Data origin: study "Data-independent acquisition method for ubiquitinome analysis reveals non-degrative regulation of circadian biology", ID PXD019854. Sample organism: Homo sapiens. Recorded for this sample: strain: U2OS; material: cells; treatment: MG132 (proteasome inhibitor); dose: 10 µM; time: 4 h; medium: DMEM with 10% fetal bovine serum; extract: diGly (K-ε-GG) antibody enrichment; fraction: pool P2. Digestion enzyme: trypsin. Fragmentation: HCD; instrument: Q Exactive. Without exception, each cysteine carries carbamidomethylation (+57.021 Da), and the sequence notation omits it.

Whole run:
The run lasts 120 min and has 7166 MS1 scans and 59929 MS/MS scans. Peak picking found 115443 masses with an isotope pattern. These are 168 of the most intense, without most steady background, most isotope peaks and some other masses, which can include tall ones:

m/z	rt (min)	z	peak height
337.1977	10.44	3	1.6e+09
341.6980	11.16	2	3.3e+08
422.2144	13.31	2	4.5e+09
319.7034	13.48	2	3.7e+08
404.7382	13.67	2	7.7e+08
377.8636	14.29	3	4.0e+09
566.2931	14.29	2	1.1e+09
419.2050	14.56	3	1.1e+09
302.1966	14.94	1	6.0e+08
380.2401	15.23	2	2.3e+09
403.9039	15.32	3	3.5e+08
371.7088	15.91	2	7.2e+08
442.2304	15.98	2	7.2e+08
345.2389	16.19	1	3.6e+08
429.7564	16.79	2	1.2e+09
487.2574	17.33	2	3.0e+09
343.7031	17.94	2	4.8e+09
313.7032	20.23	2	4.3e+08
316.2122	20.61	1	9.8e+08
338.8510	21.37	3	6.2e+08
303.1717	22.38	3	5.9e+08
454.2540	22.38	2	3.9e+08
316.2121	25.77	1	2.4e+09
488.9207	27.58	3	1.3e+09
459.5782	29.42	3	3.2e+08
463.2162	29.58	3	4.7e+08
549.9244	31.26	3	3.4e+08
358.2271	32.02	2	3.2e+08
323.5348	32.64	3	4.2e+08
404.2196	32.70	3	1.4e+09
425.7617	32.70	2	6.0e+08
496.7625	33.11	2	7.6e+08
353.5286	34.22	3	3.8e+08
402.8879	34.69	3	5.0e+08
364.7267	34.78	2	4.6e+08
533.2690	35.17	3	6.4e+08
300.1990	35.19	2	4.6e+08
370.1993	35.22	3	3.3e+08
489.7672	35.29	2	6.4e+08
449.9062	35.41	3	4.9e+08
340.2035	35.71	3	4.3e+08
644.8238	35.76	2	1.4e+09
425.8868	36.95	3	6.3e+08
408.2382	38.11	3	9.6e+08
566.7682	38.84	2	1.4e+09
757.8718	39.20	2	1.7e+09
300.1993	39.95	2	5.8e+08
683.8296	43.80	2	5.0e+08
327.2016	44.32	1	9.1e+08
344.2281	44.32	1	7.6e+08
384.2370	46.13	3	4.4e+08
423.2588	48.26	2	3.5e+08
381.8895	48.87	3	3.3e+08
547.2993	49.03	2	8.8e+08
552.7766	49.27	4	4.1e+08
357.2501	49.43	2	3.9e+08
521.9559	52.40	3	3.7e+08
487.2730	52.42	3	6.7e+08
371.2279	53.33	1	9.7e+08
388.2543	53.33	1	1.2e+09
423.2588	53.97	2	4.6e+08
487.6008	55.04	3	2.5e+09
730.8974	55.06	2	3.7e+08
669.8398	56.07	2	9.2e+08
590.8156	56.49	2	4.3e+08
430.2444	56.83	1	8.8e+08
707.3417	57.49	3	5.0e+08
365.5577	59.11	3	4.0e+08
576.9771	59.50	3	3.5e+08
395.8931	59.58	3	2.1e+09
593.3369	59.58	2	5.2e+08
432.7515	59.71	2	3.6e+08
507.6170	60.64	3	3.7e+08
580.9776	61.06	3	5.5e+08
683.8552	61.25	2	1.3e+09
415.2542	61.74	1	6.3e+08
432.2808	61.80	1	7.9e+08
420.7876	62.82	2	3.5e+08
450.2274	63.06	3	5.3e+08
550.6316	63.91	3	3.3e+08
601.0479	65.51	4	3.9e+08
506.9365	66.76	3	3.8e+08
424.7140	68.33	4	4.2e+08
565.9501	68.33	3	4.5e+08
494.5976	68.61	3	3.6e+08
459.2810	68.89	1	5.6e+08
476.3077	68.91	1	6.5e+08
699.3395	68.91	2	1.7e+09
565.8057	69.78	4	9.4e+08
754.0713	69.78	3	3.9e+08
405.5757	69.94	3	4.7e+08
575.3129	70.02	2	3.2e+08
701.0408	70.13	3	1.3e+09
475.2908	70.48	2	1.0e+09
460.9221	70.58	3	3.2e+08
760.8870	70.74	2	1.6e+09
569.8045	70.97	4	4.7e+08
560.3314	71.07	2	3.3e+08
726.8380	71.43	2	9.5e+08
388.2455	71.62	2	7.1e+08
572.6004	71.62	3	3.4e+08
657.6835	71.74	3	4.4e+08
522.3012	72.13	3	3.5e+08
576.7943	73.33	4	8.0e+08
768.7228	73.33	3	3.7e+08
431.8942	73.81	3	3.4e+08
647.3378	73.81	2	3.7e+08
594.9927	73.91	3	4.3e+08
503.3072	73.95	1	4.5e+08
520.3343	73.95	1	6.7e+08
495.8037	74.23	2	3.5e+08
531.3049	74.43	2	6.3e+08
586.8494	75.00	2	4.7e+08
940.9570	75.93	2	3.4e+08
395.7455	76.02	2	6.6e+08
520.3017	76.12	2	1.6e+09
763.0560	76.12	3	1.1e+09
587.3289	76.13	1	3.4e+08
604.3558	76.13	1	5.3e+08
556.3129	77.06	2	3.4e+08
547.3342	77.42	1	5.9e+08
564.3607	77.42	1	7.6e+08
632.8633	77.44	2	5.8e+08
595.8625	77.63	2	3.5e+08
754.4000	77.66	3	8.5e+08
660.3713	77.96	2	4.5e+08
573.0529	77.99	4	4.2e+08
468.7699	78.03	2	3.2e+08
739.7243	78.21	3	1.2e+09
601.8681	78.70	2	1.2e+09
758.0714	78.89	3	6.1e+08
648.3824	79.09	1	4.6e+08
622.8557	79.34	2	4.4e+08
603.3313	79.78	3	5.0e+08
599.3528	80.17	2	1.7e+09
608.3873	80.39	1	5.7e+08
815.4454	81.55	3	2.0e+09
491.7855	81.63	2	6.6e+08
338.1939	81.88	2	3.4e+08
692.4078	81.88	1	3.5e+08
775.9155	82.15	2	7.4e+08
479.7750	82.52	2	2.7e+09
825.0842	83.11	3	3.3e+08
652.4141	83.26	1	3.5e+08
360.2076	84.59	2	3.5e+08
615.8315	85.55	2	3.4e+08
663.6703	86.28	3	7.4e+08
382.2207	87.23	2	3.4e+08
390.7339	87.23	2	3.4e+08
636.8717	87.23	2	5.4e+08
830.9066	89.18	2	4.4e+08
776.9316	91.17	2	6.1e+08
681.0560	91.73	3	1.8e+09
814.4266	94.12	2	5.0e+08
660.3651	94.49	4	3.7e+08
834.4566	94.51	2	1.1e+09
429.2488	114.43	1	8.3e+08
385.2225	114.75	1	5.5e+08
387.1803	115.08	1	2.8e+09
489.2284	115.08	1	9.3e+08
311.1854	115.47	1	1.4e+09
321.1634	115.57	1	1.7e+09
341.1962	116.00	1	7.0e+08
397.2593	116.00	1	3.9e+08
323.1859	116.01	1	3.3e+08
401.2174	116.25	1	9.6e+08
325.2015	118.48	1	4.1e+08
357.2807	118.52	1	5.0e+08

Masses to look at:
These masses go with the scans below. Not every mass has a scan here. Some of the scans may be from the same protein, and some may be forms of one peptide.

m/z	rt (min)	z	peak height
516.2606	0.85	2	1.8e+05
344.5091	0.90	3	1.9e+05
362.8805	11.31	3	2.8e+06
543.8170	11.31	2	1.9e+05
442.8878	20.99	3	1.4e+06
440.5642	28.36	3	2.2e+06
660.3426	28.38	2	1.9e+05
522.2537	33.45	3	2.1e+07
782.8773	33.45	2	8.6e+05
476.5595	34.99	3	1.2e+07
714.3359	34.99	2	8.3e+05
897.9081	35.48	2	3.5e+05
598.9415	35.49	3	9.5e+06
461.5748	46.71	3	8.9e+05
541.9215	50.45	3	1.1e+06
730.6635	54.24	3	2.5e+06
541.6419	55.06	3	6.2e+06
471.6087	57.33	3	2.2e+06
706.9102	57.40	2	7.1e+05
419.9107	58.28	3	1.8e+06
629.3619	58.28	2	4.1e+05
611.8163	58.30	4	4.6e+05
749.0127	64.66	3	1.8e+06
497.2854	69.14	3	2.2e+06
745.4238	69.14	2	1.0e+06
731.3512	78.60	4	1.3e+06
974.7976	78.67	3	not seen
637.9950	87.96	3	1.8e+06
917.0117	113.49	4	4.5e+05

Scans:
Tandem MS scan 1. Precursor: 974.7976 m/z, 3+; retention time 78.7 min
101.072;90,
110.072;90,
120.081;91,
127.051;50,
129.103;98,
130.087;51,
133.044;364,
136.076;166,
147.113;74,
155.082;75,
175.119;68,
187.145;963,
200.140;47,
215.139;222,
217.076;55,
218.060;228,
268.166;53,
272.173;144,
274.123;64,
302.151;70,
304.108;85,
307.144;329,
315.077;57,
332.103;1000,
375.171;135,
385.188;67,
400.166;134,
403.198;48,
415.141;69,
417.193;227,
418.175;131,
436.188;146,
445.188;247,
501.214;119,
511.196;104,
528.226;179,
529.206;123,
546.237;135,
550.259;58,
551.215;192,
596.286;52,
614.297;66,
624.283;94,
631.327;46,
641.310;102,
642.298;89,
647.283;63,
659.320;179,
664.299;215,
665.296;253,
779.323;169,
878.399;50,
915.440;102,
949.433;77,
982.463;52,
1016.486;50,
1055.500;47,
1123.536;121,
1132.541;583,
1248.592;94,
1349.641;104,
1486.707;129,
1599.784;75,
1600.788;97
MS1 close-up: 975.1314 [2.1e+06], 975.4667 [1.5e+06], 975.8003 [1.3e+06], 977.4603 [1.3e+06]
Top candidate: TICGNIPGFTFDIHTGK(gg)AVDIDECK, probability 0.99
Peak annotations:
- imm. H, 110.072
- imm. F, 120.081
- y1-H2O, 129.103
- y1-NH3, 130.087
- imm. C(cam), 133.044
- y1, 147.113
- PG internal, 155.082
- a2, 187.145
- b2, 215.139
- CG internal, 218.060
- IPG internal, 268.166
- IC internal, 274.123
- PGF internal, 302.151
- y2, 307.144
- CGN internal, 332.103
- b3, 375.171
- PGFT internal, 403.198
- y3-H2O, 418.175
- y3, 436.188
- ICGN internal, 445.188
- b5-H2O, 528.226
- b5-NH3, 529.206
- b5, 546.237
- y4, 551.215
- y9 2+, 596.286
- a6, 631.327
- b6-H2O, 641.310
- b6-NH3, 642.298
- b6, 659.320
- y5, 664.299
- PGFTFD internal, 665.296
- y6, 779.323
- y7, 878.399
- y8, 949.433
- y17 2+, 1055.500
- y19-H2O 2+, 1123.536
- y19 2+, 1132.541
- y10, 1248.592
- y11, 1349.641
- y12, 1486.707
- y13, 1599.784
- y13 isotope, 1600.788

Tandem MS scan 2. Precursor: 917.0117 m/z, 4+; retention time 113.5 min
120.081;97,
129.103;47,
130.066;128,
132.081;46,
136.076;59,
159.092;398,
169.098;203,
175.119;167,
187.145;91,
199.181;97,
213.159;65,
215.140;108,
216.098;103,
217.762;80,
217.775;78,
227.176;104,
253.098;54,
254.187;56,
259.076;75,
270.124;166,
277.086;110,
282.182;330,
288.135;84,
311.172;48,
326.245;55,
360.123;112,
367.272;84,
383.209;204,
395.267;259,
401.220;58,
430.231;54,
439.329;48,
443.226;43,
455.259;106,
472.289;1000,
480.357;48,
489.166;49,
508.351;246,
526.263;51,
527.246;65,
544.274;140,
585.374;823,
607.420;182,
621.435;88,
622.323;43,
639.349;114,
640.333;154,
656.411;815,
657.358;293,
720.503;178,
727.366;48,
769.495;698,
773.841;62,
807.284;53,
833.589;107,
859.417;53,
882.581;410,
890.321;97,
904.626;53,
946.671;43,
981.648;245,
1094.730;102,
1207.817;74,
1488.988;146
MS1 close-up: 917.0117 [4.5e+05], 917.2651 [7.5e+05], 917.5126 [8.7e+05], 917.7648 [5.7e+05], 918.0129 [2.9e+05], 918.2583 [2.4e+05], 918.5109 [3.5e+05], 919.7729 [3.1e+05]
Top candidate: LTNTNISDAQEM(ox)ETVWTILPAIILVLIALPSLR, probability 0.90
Peak annotations:
- imm. W, 159.092
- PA internal, 169.098
- y1, 175.119
- a2, 187.145
- IL-CO internal, 199.181
- LV internal, 213.159
- b2, 215.140
- TN internal, 216.098
- IL internal, 227.176
- EM(ox)-H2O internal, 259.076
- WT-H2O internal, 270.124
- EM(ox) internal, 277.086
- LPA internal, 282.182
- WT internal, 288.135
- b3-H2O, 311.172
- ILV internal, 326.245
- WTI-H2O internal, 383.209
- ILPA internal, 395.267
- WTI internal, 401.220
- b4, 430.231
- IILV internal, 439.329
- NTNI internal, 443.226
- y4-NH3, 455.259
- y4, 472.289
- PAIIL internal, 508.351
- b5-H2O, 526.263
- b5-NH3, 527.246
- b5, 544.274
- y5, 585.374
- PAIILV internal, 607.420
- b6-H2O, 639.349
- b6-NH3, 640.333
- y6, 656.411
- b6, 657.358
- b7-NH3, 727.366
- y7, 769.495
- b8, 859.417
- y8, 882.581
- y9, 981.648
- y10, 1094.730
- y11, 1207.817
- y14, 1488.988

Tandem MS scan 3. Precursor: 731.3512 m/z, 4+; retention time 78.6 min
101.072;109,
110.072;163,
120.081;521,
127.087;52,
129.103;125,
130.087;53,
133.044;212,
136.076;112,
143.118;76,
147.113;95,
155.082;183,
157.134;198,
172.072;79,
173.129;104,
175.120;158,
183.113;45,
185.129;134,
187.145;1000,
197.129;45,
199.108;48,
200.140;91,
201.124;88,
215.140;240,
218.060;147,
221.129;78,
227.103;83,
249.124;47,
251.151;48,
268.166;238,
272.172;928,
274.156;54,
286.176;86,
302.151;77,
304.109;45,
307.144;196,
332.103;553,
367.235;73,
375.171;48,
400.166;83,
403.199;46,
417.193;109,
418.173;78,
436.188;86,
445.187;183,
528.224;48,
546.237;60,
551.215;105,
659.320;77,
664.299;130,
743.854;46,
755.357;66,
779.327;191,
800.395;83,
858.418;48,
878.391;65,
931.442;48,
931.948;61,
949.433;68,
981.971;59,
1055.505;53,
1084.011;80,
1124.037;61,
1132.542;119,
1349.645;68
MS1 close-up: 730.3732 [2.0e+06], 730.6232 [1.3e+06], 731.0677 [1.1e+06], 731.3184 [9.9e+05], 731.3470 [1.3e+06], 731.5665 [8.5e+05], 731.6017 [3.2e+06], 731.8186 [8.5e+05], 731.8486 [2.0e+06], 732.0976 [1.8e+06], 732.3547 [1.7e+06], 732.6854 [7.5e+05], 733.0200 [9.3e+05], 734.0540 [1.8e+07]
Same neutral mass as scan 1, at another charge and at about the same time. Recurring here: that scan's y4, y5, y6, y7, y8, y11, y17 2+ and y19 2+.
Top candidate: TICGNIPGFTFDIHTGK(gg)AVDIDECK, probability 0.99
Peak annotations:
- imm. H, 110.072
- imm. F, 120.081
- PG-CO internal, 127.087
- y1-H2O, 129.103
- y1-NH3, 130.087
- imm. C(cam), 133.044
- y1, 147.113
- PG internal, 155.082
- GN internal, 172.072
- a2, 187.145
- b2-H2O, 197.129
- b2, 215.140
- CG internal, 218.060
- FT-CO internal, 221.129
- FT internal, 249.124
- IH internal, 251.151
- IPG internal, 268.166
- PGF internal, 302.151
- y2, 307.144
- CGN internal, 332.103
- b3, 375.171
- PGFT internal, 403.199
- y3-H2O, 418.173
- y3, 436.188
- ICGN internal, 445.187
- b5-H2O, 528.224
- b5, 546.237
- y4, 551.215
- b6, 659.320
- y5, 664.299
- y12 2+, 743.854
- y19 3+, 755.357
- y6, 779.327
- y13 2+, 800.395
- y7, 878.391
- y15 2+, 931.442
- y15 2+ isotope, 931.948
- y8, 949.433
- y16 2+, 981.971
- y17 2+, 1055.505
- y18 2+, 1084.011
- y19 2+, 1132.542
- y11, 1349.645

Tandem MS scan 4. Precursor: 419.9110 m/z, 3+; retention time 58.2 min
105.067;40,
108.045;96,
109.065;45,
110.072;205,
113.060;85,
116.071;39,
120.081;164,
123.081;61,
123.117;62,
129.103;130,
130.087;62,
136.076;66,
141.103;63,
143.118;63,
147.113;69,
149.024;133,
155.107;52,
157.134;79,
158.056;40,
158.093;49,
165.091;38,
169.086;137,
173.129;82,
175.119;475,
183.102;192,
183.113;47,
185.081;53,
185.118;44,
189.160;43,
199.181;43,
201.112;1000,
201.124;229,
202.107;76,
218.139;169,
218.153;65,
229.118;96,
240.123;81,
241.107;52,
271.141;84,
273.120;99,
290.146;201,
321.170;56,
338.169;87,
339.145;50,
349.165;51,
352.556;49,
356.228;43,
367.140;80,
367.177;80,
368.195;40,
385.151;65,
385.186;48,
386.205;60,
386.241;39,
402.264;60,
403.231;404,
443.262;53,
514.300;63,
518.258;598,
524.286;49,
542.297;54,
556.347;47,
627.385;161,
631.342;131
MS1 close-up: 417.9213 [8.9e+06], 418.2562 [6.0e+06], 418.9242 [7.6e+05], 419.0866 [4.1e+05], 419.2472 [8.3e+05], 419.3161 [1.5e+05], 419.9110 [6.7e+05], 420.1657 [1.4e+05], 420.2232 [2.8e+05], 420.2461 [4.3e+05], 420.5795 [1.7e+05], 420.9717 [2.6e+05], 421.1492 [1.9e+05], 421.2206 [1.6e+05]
Top candidate: LK(gg)SLALDIDR, probability 0.99
Peak annotations:
- y1-NH3, 158.093
- y1, 175.119
- y2-NH3, 273.120
- y2, 290.146
- b2, 356.228
- y3-NH3, 386.205
- y3, 403.231
- b3, 443.262
- K(gg)SLA internal, 514.300
- y4, 518.258
- b4, 556.347
- b5, 627.385
- y5, 631.342

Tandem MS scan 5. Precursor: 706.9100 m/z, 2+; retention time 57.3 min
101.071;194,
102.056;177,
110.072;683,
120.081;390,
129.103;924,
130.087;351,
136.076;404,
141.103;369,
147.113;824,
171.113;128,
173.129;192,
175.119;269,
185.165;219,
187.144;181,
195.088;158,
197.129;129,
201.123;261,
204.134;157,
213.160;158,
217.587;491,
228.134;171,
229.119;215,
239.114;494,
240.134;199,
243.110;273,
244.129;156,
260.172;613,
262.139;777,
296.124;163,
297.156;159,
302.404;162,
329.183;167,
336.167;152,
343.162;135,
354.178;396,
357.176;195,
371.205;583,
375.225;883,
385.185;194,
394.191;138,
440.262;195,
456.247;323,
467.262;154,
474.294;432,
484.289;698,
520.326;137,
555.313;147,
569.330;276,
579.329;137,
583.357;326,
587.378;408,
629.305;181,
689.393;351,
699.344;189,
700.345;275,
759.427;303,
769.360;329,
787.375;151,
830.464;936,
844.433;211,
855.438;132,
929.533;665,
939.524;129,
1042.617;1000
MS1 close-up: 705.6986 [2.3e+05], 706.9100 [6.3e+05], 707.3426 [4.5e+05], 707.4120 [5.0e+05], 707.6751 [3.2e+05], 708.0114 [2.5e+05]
Top candidate: K(gg)QLVAGDIVLDK, probability 0.99
Peak annotations:
- imm. Q, 101.071
- y1-H2O, 129.103
- y1-NH3, 130.087
- y1, 147.113
- VA internal, 171.113
- LV-CO internal, 185.165
- DI-CO internal, 201.123
- LV internal, 213.160
- VAG internal, 228.134
- DI internal, 229.119
- y2-H2O, 244.129
- y2, 262.139
- VAGD internal, 343.162
- b2-NH3, 354.178
- AGDI internal, 357.176
- b2, 371.205
- y3, 375.225
- b3-NH3, 467.262
- y4, 474.294
- b3, 484.289
- b4, 583.357
- y5, 587.378
- y7, 759.427
- y8, 830.464
- y9, 929.533
- b8, 939.524
- y10, 1042.617
Probable second peptide in the scan: HTFSGVASVESSSGEAFHVGK (3+), giving y2 204.134, b2 239.114, y4 440.262, b6 629.305, b7 700.345, b8 787.375, y8 844.433

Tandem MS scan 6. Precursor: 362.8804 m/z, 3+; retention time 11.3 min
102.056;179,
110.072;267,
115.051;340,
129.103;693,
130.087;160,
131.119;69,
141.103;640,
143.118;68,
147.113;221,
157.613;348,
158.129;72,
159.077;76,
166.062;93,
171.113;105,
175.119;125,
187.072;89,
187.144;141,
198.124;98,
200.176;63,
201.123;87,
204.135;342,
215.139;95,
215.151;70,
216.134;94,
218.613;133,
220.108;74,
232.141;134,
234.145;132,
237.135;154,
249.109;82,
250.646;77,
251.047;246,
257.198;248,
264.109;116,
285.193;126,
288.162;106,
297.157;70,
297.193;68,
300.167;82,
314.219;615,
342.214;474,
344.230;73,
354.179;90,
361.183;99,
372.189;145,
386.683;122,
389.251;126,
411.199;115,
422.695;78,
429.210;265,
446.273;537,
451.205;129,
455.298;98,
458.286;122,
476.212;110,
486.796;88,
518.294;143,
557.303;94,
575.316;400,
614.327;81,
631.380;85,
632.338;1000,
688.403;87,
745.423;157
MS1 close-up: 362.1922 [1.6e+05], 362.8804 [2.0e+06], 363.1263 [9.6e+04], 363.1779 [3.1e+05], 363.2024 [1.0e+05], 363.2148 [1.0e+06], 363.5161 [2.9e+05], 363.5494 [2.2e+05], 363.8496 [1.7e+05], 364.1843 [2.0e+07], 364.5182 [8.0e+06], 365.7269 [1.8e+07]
Top candidate: NVKIEK(gg)NK, probability 0.95
Peak annotations:
- imm. E, 102.056
- y1-H2O, 129.103
- y1-NH3, 130.087
- y1, 147.113
- a3, 314.219
- b3, 342.214
- b4, 455.298
- y7 2+, 486.796
- y4-H2O, 614.327
- y4, 632.338
- y5, 745.423

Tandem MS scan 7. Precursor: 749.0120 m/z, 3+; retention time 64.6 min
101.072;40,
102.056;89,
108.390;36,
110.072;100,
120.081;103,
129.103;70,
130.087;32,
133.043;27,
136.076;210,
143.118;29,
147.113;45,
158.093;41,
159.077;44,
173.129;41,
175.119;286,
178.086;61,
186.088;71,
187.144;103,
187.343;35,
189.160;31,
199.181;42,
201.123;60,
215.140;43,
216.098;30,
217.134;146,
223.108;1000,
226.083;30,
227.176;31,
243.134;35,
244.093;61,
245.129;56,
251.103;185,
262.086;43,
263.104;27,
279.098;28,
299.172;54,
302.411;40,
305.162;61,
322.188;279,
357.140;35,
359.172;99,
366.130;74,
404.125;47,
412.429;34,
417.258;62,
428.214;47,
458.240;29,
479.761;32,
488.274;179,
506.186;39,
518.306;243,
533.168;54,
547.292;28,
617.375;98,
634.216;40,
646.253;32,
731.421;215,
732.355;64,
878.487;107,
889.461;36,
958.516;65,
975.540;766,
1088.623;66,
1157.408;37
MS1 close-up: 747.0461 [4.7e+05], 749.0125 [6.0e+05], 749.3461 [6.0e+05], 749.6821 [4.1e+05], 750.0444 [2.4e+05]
Top candidate: SYN(deam)GTTCENELPFNVTK(gg)R, probability 0.90
Peak annotations:
- imm. E, 102.056
- imm. F, 120.081
- imm. C(cam), 133.043
- imm. Y, 136.076
- y1-NH3, 158.093
- GT internal, 159.077
- VT-CO internal, 173.129
- y1, 175.119
- VT internal, 201.123
- EL-CO internal, 215.140
- EN-CO internal, 216.098
- PF-CO internal, 217.134
- a2, 223.108
- EN-H2O internal, 226.083
- EL internal, 243.134
- EN internal, 244.093
- PF internal, 245.129
- b2, 251.103
- TC internal, 262.086
- YN(deam) internal, 279.098
- PFN internal, 359.172
- b3, 366.130
- CEN internal, 404.125
- y2, 417.258
- PFNV internal, 458.240
- y7-NH3 2+, 479.761
- y7 2+, 488.274
- b5-H2O, 506.186
- y3, 518.306
- CENE internal, 533.168
- y4, 617.375
- y5, 731.421
- y6, 878.487
- y7-NH3, 958.516
- y7, 975.540
- y8, 1088.623
- b10, 1157.408

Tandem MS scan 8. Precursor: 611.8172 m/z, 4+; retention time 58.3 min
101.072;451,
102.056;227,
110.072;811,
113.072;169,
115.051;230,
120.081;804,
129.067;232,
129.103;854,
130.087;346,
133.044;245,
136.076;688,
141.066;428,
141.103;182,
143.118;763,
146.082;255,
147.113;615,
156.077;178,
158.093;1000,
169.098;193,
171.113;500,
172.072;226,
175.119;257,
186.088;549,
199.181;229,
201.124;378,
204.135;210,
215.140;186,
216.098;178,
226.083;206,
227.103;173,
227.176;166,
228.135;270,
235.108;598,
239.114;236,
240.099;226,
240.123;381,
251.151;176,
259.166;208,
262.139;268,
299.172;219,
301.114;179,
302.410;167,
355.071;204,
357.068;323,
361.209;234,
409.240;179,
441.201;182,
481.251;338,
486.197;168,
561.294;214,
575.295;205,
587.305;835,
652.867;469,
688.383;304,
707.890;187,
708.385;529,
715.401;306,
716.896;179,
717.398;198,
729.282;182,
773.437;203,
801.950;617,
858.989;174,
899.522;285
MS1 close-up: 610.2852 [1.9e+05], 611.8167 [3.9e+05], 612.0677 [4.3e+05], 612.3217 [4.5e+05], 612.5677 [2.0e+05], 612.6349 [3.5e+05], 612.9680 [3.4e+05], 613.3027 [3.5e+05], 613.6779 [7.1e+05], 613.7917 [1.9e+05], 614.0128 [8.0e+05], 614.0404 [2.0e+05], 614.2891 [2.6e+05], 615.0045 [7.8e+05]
Top candidate: NAGNEQDLGIQYK(gg)ALKPEVDK, probability 0.99
Peak annotations:
- imm. Q, 101.072
- imm. E, 102.056
- y1-H2O, 129.103
- y1-NH3, 130.087
- imm. Y, 136.076
- y1, 147.113
- a2, 158.093
- b2, 186.088
- b3-NH3, 226.083
- y2, 262.139
- GIQ internal, 299.172
- GNE internal, 301.114
- y3, 361.209
- PEVD internal, 441.201
- b5, 486.197
- y5, 587.305
- y10 2+, 652.867
- y11-H2O 2+, 707.890
- y11-NH3 2+, 708.385
- y6, 715.401
- y11 2+, 716.896
- y11 2+ isotope, 717.398
- b7, 729.282
- y12 2+, 773.437
- y13 2+, 801.950
- y8, 899.522

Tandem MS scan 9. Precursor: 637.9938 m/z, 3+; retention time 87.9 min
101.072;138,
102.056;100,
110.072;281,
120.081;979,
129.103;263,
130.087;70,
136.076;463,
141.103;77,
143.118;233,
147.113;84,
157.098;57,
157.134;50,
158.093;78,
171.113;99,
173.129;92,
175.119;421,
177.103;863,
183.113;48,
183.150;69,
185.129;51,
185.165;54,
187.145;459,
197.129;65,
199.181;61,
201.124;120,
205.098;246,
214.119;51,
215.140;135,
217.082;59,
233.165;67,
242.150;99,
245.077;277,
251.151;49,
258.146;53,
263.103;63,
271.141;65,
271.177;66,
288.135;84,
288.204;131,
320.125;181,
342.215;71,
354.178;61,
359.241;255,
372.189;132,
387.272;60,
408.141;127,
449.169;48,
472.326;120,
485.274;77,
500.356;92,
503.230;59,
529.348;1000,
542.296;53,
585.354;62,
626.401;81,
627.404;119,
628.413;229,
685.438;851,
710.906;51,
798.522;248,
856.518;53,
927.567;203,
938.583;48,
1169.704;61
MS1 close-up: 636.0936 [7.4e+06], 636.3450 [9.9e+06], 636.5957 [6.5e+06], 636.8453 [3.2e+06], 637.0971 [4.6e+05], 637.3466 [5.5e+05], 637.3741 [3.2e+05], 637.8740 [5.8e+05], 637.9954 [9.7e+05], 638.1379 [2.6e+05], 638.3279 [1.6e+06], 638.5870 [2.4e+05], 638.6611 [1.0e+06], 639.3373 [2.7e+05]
Top candidate: GFDEYMK(gg)ELGVGIALR, probability 0.99
Peak annotations:
- imm. E, 102.056
- imm. F, 120.081
- GV-CO internal, 129.103
- imm. Y, 136.076
- LG-CO internal, 143.118
- GV internal, 157.098
- IA-CO internal, 157.134
- y1-NH3, 158.093
- LG internal, 171.113
- y1, 175.119
- a2, 177.103
- IA internal, 185.129
- b2, 205.098
- GVG internal, 214.119
- DE-CO internal, 217.082
- GIA internal, 242.150
- DE internal, 245.077
- FD internal, 263.103
- y2-NH3, 271.177
- y2, 288.204
- b3, 320.125
- y3-NH3, 342.215
- K(gg)E-H2O internal, 354.178
- y3, 359.241
- K(gg)E internal, 372.189
- DEY internal, 408.141
- b4, 449.169
- y4, 472.326
- K(gg)EL internal, 485.274
- MK(gg)E internal, 503.230
- y5, 529.348
- K(gg)ELG internal, 542.296
- y10 2+, 585.354
- y6, 628.413
- y7, 685.438
- y8, 798.522
- y9, 927.567
- y10, 1169.704

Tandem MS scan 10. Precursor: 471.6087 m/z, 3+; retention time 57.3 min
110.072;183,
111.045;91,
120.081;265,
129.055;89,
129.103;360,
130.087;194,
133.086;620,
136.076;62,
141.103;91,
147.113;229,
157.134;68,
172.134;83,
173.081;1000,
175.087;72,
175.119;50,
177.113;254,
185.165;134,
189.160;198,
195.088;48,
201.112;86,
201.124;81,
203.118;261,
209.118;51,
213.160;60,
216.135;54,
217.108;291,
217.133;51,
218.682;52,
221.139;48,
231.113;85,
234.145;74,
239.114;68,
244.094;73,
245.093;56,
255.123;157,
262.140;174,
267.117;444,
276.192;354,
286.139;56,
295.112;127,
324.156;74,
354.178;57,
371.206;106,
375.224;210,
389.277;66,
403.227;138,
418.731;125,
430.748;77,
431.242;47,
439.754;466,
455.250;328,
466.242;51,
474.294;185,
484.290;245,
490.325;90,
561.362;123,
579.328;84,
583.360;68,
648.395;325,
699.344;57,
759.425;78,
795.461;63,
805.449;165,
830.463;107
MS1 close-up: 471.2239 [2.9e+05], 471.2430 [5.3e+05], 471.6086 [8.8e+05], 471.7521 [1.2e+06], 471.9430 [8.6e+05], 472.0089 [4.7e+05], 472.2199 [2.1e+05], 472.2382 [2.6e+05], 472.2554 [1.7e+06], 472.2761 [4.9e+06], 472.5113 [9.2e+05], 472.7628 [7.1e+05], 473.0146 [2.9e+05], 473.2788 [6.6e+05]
The same neutral mass as scan 5, in a different charge state and at about the same time. Shared peaks include that scan's b3, b4, y1, y2, y3, y4, y7 and y8.
Top candidate: K(gg)QLVAGDIVLDK, probability 0.99
Peak annotations:
- y1-H2O, 129.103
- y1-NH3, 130.087
- y1, 147.113
- y2, 262.140
- b2-NH3, 354.178
- b2, 371.206
- y3, 375.224
- y4, 474.294
- b3, 484.290
- b4, 583.360
- y7, 759.425
- y8, 830.463

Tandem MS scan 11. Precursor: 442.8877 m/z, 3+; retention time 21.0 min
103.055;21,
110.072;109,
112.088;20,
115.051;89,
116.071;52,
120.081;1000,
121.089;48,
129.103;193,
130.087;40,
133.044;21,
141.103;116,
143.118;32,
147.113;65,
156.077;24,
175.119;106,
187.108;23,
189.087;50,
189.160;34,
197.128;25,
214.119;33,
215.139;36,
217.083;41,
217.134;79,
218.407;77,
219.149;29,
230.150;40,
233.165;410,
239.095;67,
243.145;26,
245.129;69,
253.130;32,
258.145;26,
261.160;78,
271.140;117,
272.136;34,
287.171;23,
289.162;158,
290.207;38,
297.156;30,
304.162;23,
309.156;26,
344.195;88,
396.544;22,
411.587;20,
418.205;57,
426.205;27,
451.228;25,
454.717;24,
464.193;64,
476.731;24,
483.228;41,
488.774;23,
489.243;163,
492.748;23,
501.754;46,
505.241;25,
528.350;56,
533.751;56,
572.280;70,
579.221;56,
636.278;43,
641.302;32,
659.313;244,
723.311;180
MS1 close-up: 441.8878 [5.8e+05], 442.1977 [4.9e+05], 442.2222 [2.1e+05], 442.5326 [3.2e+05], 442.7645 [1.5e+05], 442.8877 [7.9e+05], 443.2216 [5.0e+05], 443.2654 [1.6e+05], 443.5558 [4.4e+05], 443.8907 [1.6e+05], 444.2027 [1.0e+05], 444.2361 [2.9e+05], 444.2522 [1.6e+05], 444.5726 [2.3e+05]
Top candidate: FLTK(gg)SM(ox)AENR, probability 0.99
Peak annotations:
- imm. R-NH3, 112.088
- imm. F, 120.081
- y1, 175.119
- LT-H2O internal, 197.128
- LT internal, 215.139
- a2, 233.165
- b2, 261.160
- y2-NH3, 272.136
- y2, 289.162
- b3-H2O, 344.195
- y3, 418.205
- y7-CH4SO 2+, 451.228
- y7 2+, 483.228
- y4, 489.243
- y8-CH4SO 2+, 501.754
- y8 2+, 533.751
- y5-CH4SO, 572.280
- y5, 636.278
- y6-CH4SO, 659.313
- y6, 723.311

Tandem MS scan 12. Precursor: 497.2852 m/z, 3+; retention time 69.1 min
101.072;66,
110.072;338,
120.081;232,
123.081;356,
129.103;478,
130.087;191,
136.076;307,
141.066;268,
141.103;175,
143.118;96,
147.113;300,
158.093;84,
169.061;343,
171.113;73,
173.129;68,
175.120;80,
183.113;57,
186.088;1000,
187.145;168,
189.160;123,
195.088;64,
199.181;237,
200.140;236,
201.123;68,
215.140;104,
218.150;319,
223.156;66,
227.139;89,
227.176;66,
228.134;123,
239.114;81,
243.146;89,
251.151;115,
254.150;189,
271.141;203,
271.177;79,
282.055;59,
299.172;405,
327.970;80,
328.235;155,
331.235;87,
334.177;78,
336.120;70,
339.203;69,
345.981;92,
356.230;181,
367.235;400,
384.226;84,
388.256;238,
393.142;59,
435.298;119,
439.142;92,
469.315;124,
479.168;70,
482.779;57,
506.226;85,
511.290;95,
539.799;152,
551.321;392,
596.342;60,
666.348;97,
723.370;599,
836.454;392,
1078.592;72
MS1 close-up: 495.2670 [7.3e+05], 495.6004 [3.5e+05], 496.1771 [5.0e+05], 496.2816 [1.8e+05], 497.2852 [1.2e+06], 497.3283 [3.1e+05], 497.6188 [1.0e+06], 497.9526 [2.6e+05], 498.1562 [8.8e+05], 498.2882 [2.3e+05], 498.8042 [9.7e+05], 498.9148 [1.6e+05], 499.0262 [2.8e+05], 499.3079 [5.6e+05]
Top candidate: ANLIK(gg)LGDYGLAK, probability 0.99
Peak annotations:
- y1-H2O, 129.103
- y1-NH3, 130.087
- imm. Y, 136.076
- LG-CO internal, 143.118
- y1, 147.113
- a2, 158.093
- b2-NH3, 169.061
- LG internal, 171.113
- b2, 186.088
- LI-CO internal, 199.181
- y2-H2O, 200.140
- y2-NH3, 201.123
- y2, 218.150
- LI internal, 227.176
- NL internal, 228.134
- a3, 271.177
- b3, 299.172
- IK(gg)-CO internal, 328.235
- y3, 331.235
- YGL internal, 334.177
- GDY internal, 336.120
- IK(gg) internal, 356.230
- y4, 388.256
- GDYG internal, 393.142
- LIK(gg) internal, 469.315
- y9 2+, 539.799
- y5, 551.321
- y10 2+, 596.342
- y6, 666.348
- y7, 723.370
- y8, 836.454
- y9, 1078.592

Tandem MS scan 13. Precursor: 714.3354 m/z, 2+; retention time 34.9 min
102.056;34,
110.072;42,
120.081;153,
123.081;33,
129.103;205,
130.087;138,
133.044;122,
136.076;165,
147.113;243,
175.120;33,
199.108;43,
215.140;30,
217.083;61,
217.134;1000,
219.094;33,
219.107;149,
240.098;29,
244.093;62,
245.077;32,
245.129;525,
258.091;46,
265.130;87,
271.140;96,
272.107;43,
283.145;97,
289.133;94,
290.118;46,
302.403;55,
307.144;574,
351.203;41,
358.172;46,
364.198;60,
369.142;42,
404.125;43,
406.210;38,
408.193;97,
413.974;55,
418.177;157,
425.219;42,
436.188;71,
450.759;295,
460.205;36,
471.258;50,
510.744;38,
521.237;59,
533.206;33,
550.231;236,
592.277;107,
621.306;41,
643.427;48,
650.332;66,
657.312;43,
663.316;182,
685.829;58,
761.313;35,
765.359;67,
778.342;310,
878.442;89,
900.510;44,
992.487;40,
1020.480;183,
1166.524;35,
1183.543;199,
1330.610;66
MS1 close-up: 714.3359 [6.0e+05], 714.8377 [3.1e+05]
Top candidate: PFYK(gg)DINECK, probability 0.99
Peak annotations:
- imm. E, 102.056
- imm. F, 120.081
- y1-H2O, 129.103
- y1-NH3, 130.087
- imm. C(cam), 133.044
- imm. Y, 136.076
- y1, 147.113
- a2, 217.134
- NE internal, 244.093
- b2, 245.129
- y2-H2O, 289.133
- y2-NH3, 290.118
- y2, 307.144
- K(gg)D internal, 358.172
- NEC internal, 404.125
- YK(gg) internal, 406.210
- b3, 408.193
- y3-H2O, 418.177
- y3, 436.188
- K(gg)DI internal, 471.258
- y7 2+, 510.744
- YK(gg)D internal, 521.237
- y4-NH3, 533.206
- y4, 550.231
- y8 2+, 592.277
- b4, 650.332
- y5, 663.316
- y6-NH3, 761.313
- b5, 765.359
- y6, 778.342
- b6, 878.442
- b7, 992.487
- y7, 1020.480
- y8-NH3, 1166.524
- y8, 1183.543
- y9, 1330.610

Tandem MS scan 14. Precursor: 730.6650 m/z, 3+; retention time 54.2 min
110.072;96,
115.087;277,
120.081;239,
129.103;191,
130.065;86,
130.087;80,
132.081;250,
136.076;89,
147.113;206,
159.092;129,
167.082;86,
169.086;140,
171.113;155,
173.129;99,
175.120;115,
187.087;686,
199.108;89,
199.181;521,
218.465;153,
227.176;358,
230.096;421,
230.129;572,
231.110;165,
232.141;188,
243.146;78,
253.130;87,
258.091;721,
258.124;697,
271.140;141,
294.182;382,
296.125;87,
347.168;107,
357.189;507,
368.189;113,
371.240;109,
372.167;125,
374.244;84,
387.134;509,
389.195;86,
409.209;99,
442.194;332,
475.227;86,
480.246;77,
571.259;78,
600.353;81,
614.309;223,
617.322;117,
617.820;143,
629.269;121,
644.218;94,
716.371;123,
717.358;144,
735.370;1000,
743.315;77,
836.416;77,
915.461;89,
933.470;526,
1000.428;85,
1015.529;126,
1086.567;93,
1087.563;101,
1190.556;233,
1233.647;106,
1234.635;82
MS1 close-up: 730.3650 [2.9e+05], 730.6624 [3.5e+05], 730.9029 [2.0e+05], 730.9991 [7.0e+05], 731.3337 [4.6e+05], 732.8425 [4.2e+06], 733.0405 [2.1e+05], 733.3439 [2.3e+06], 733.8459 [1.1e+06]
Top candidate: AWNK(gg)PCEPCPTPGTADFK, probability 0.99
Peak annotations:
- imm. F, 120.081
- y1-H2O, 129.103
- y1-NH3, 130.087
- y1, 147.113
- imm. W, 159.092
- a2, 230.129
- b2, 258.124
- y2, 294.182
- y7 2+, 368.189
- b3, 372.167
- PCE internal, 387.134
- y3, 409.209
- PGTAD internal, 442.194
- y4, 480.246
- b4, 614.309
- K(gg)PCE internal, 629.269
- PCEPC internal, 644.218
- y7-H2O, 717.358
- y7, 735.370
- y8, 836.416
- y9-H2O, 915.461
- y9, 933.470
- b7, 1000.428
- y11, 1190.556

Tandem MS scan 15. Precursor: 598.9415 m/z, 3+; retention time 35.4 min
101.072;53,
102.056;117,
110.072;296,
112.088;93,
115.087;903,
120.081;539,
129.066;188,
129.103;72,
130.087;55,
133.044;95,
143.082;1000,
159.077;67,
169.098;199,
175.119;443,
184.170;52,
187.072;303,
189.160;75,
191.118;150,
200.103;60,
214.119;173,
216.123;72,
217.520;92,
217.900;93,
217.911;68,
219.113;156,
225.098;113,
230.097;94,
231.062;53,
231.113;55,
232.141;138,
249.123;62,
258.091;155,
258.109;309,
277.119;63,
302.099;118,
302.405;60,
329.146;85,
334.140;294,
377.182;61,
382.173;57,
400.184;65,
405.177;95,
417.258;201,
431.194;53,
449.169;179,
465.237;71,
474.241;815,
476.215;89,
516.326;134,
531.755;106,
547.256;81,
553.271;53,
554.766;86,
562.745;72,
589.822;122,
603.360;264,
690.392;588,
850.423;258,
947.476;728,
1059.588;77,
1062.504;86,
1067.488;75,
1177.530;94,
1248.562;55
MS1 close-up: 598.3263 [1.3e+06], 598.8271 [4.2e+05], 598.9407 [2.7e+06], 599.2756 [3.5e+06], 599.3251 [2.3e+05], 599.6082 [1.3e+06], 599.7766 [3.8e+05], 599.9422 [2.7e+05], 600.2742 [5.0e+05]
Top candidate: AAAGEFADDPCSSVK(gg)R, probability 0.99
Peak annotations:
- AG-CO internal, 101.072
- imm. E, 102.056
- imm. R-NH3, 112.088
- a2, 115.087
- imm. F, 120.081
- AG internal, 129.066
- imm. C(cam), 133.044
- b2, 143.082
- GE-CO internal, 159.077
- y1, 175.119
- GE internal, 187.072
- FA-CO internal, 191.118
- AAG internal, 200.103
- b3, 214.119
- FA internal, 219.113
- PC-CO internal, 230.097
- DD internal, 231.062
- EF-CO internal, 249.123
- PC internal, 258.091
- AGE internal, 258.109
- EF internal, 277.119
- ADD internal, 302.099
- AAGE internal, 329.146
- GEF internal, 334.140
- b5-H2O, 382.173
- b5, 400.184
- AGEF internal, 405.177
- y2, 417.258
- FADD internal, 449.169
- y7-H2O 2+, 465.237
- y7 2+, 474.241
- y3, 516.326
- y8 2+, 531.755
- b6, 547.256
- y4, 603.360
- y5, 690.392
- y6, 850.423
- y7, 947.476
- y8, 1062.504
- y9, 1177.530
- y10, 1248.562

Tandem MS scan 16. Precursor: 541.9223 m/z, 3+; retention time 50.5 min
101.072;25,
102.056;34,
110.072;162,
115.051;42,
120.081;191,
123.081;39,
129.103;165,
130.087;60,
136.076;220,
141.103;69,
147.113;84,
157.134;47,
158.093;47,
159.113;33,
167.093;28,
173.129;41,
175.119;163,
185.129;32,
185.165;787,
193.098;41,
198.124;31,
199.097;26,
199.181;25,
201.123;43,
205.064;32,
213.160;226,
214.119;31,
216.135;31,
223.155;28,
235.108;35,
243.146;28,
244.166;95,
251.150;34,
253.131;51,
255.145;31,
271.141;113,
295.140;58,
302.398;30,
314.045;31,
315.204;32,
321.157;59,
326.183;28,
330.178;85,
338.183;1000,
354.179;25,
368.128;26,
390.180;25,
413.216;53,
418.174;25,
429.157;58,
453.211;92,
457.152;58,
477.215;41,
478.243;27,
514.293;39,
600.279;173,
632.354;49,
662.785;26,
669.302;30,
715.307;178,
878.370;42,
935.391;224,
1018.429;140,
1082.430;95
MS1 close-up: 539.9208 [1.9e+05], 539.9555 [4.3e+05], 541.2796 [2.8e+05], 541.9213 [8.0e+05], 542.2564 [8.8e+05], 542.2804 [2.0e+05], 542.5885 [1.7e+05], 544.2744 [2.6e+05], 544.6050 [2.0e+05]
Top candidate: VLSK(gg)M(ox)GYDFDYR, probability 0.99
Peak annotations:
- imm. F, 120.081
- imm. Y, 136.076
- y1-NH3, 158.093
- LS-CO internal, 173.129
- y1, 175.119
- a2, 185.165
- LS internal, 201.123
- M(ox)G internal, 205.064
- b2, 213.160
- y2-NH3, 321.157
- SK(gg) internal, 330.178
- y2, 338.183
- M(ox)GY internal, 368.128
- K(gg)M(ox) internal, 390.180
- y3, 453.211
- SK(gg)M(ox) internal, 477.215
- y4, 600.279
- y9 2+, 662.785
- y5, 715.307
- y6, 878.370
- y7, 935.391
- y8-CH4SO, 1018.429
- y8, 1082.430

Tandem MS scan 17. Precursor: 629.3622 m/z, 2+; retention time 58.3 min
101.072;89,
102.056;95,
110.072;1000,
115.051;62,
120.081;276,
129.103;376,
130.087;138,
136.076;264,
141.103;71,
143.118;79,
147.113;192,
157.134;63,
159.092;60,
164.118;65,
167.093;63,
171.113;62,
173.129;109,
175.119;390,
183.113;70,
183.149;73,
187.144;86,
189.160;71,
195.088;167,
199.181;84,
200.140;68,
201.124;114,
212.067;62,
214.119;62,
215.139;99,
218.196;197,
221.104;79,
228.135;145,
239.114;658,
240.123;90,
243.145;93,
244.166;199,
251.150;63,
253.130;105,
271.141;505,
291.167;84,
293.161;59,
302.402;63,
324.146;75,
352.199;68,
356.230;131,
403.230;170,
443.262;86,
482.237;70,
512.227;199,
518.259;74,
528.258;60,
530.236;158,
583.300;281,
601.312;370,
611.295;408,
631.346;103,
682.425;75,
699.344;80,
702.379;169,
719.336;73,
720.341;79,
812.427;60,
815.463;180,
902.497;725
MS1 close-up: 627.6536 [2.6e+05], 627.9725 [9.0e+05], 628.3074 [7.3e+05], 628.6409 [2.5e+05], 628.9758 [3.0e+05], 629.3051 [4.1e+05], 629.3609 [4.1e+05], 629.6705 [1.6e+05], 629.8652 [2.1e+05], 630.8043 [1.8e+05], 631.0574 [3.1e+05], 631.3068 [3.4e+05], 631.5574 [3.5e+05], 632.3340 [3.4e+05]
Same neutral mass as scan 4, at another charge and at about the same time. The peaks in common include that scan's b2, b3, y1, y3, y4 and y5.
Top candidate: LK(gg)SLALDIDR, probability 0.99
Peak annotations:
- y1, 175.119
- b2, 356.230
- y3, 403.230
- b3, 443.262
- y4, 518.259
- y5, 631.346
- y6, 702.379
- y7, 815.463
- y8, 902.497

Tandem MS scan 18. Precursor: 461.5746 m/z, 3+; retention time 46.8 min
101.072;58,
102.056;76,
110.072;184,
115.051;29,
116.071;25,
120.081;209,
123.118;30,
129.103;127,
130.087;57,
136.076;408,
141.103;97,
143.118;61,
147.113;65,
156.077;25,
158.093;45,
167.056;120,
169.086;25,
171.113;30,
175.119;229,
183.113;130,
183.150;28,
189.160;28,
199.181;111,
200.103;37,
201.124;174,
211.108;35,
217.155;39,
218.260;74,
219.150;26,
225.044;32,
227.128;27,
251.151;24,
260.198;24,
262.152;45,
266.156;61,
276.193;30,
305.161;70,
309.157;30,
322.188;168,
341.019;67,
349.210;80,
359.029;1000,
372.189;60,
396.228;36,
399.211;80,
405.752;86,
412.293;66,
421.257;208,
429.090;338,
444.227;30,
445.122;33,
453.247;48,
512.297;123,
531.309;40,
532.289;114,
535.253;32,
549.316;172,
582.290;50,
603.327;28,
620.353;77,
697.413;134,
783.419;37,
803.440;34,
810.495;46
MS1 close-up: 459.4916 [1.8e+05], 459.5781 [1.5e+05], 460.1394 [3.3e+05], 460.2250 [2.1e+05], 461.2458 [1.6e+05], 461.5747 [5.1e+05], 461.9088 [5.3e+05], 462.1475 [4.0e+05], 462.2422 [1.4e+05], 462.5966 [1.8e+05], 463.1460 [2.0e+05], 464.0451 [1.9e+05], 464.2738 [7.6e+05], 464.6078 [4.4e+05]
Top candidate: EVK(gg)EYAQVFR, probability 0.99
Peak annotations:
- imm. Q, 101.072
- a1, 102.056
- imm. F, 120.081
- imm. Y, 136.076
- y1-NH3, 158.093
- y1, 175.119
- a2, 201.124
- b2-H2O, 211.108
- b3-H2O 2+, 227.128
- y2-NH3, 305.161
- y2, 322.188
- y3, 421.257
- b3-H2O, 453.247
- y4-H2O, 531.309
- y4-NH3, 532.289
- K(gg)EY internal, 535.253
- y4, 549.316
- b4-H2O, 582.290
- y5-NH3, 603.327
- y5, 620.353
- y6, 783.419

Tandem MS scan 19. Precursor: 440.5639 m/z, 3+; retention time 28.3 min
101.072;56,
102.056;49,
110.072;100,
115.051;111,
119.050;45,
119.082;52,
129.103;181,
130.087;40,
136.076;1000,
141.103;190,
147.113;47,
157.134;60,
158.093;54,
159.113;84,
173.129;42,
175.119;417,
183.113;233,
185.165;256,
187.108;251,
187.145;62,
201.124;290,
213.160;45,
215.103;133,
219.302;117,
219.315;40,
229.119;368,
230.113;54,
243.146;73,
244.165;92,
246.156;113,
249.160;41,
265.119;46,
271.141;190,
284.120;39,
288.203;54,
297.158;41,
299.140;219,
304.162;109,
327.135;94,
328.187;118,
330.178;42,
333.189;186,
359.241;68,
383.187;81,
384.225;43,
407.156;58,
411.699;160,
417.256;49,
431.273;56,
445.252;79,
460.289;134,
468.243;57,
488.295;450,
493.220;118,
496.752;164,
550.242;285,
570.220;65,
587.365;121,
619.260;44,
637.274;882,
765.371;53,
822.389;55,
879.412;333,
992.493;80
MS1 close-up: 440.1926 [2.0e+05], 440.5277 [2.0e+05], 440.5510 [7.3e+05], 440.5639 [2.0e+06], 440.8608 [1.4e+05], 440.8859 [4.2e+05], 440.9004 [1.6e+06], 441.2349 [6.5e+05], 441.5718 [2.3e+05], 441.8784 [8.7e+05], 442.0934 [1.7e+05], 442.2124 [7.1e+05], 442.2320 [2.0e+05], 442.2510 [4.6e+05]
Top candidate: LDVIK(gg)SGCSAR, probability 0.99
Peak annotations:
- y1-NH3, 158.093
- y1, 175.119
- a2, 201.124
- b2, 229.119
- y2, 246.156
- b3, 328.187
- y3, 333.189
- y4, 493.220
- y8 2+, 496.752
- y5, 550.242
- y6-H2O, 619.260
- y6, 637.274
- y7, 879.412
- y8, 992.493

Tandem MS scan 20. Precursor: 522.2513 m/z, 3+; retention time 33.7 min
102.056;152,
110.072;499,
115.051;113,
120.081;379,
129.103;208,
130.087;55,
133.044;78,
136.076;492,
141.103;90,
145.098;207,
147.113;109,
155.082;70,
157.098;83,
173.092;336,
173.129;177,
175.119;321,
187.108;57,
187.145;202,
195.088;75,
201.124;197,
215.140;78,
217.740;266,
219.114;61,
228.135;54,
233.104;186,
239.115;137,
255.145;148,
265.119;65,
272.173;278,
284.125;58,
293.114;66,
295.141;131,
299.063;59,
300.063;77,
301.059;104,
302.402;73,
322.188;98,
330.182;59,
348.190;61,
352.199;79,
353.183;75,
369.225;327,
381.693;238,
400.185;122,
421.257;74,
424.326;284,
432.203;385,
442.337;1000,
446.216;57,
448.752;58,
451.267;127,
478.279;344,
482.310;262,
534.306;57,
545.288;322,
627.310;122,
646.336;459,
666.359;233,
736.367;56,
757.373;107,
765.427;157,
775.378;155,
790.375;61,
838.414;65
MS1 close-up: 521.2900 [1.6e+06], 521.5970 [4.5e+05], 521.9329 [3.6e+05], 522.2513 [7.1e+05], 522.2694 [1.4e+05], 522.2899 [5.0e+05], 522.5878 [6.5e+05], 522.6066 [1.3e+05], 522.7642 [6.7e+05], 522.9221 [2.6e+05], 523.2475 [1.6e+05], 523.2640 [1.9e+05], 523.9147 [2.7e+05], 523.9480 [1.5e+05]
Top candidate: PGTK(gg)EYETLCPR, probability 0.99
Peak annotations:
- imm. E, 102.056
- imm. C(cam), 133.044
- imm. Y, 136.076
- b2, 155.082
- y1, 175.119
- a3, 228.135
- y2-NH3, 255.145
- y2, 272.173
- y3, 432.203
- y4, 545.288
- b5, 627.310
- y5, 646.336
- y6-H2O, 757.373
- y6, 775.378
- b6, 790.375

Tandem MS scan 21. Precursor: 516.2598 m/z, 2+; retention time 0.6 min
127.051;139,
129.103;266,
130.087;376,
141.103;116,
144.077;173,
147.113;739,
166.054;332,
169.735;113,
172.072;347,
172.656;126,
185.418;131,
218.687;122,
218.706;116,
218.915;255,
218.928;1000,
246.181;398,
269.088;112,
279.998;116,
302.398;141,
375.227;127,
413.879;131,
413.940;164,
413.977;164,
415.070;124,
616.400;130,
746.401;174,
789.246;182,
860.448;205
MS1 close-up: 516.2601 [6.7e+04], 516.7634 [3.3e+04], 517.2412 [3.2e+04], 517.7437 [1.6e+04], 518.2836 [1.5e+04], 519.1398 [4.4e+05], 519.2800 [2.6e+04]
Top candidate: NGNEK(gg)EVK, probability 0.90
Peak annotations:
- y1-H2O, 129.103
- y1-NH3, 130.087
- a2, 144.077
- y1, 147.113
- b2, 172.072
- y2, 246.181
- b3-NH3, 269.088
- y3, 375.227
- y5, 746.401
- y6, 860.448

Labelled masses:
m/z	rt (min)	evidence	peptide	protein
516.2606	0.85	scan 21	NGNEK(gg)EVK	CTNNA1
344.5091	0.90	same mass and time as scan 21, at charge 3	NGNEK(gg)EVK	CTNNA1
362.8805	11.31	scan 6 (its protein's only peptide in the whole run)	NVKIEK(gg)NK	CCDC168 (rests on one peptide)
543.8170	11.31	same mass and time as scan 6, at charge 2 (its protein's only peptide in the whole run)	NVKIEK(gg)NK	CCDC168 (rests on one peptide)
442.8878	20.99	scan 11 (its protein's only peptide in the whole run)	FLTK(gg)SM(ox)AENR	TMT1B (rests on one peptide)
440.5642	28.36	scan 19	LDVIK(gg)SGCSAR	NEK9
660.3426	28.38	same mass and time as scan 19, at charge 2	LDVIK(gg)SGCSAR	NEK9
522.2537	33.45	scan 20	PGTK(gg)EYETLCPR	FBN2
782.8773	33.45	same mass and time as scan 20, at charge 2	PGTK(gg)EYETLCPR	FBN2
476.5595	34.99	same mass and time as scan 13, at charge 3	PFYK(gg)DINECK	FBN2
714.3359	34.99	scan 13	PFYK(gg)DINECK	FBN2
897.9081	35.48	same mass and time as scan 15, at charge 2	AAAGEFADDPCSSVK(gg)R	CTNNA1
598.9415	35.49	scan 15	AAAGEFADDPCSSVK(gg)R	CTNNA1
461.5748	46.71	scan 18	EVK(gg)EYAQVFR	CTNNA1 (or a close relative)
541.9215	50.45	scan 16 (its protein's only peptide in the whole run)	VLSK(gg)M(ox)GYDFDYR	ADCY9 (rests on one peptide)
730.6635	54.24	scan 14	AWNK(gg)PCEPCPTPGTADFK	FBN2
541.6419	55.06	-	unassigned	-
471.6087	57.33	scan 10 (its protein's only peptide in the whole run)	K(gg)QLVAGDIVLDK	AIRIM (rests on one peptide)
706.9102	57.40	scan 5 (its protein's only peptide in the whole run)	K(gg)QLVAGDIVLDK	AIRIM (rests on one peptide)
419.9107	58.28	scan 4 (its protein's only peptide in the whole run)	LK(gg)SLALDIDR	BET1L (rests on one peptide)
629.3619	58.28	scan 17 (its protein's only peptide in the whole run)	LK(gg)SLALDIDR	BET1L (rests on one peptide)
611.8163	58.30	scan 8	NAGNEQDLGIQYK(gg)ALKPEVDK	CTNNA1
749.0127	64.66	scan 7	SYN(deam)GTTCENELPFNVTK(gg)R	FBN2
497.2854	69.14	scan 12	ANLIK(gg)LGDYGLAK	NEK9
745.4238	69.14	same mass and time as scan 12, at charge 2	ANLIK(gg)LGDYGLAK	NEK9
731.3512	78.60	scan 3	TICGNIPGFTFDIHTGK(gg)AVDIDECK	FBN2
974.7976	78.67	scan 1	TICGNIPGFTFDIHTGK(gg)AVDIDECK	FBN2
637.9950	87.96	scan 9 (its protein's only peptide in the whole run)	GFDEYMK(gg)ELGVGIALR	FABP5 (rests on one peptide)
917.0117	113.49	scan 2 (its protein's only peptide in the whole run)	LTNTNISDAQEM(ox)ETVWTILPAIILVLIALPSLR	MT-CO2 (rests on one peptide)

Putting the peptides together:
- Scans 1, 3, 7, 13, 14 and 20: 5 peptides of Fibrillin-2 (FBN2, P35556). These scans cover residues 1043-1054, 1069-1078, 1743-1760 and 1771-1813 of its 2912 residues.
- Scans 8, 15, 18 and 21: 4 peptides of Catenin alpha-1 (CTNNA1, P35221). These scans cover residues 106-121, 166-186 and 410-424 of its 906 residues. 1 of the peptides could also come from a close relative.
- Scans 12 and 19: 2 peptides of Serine/threonine-protein kinase Nek9 (NEK9, Q8TD19). These scans cover residues 187-199 and 362-372 of its 979 residues.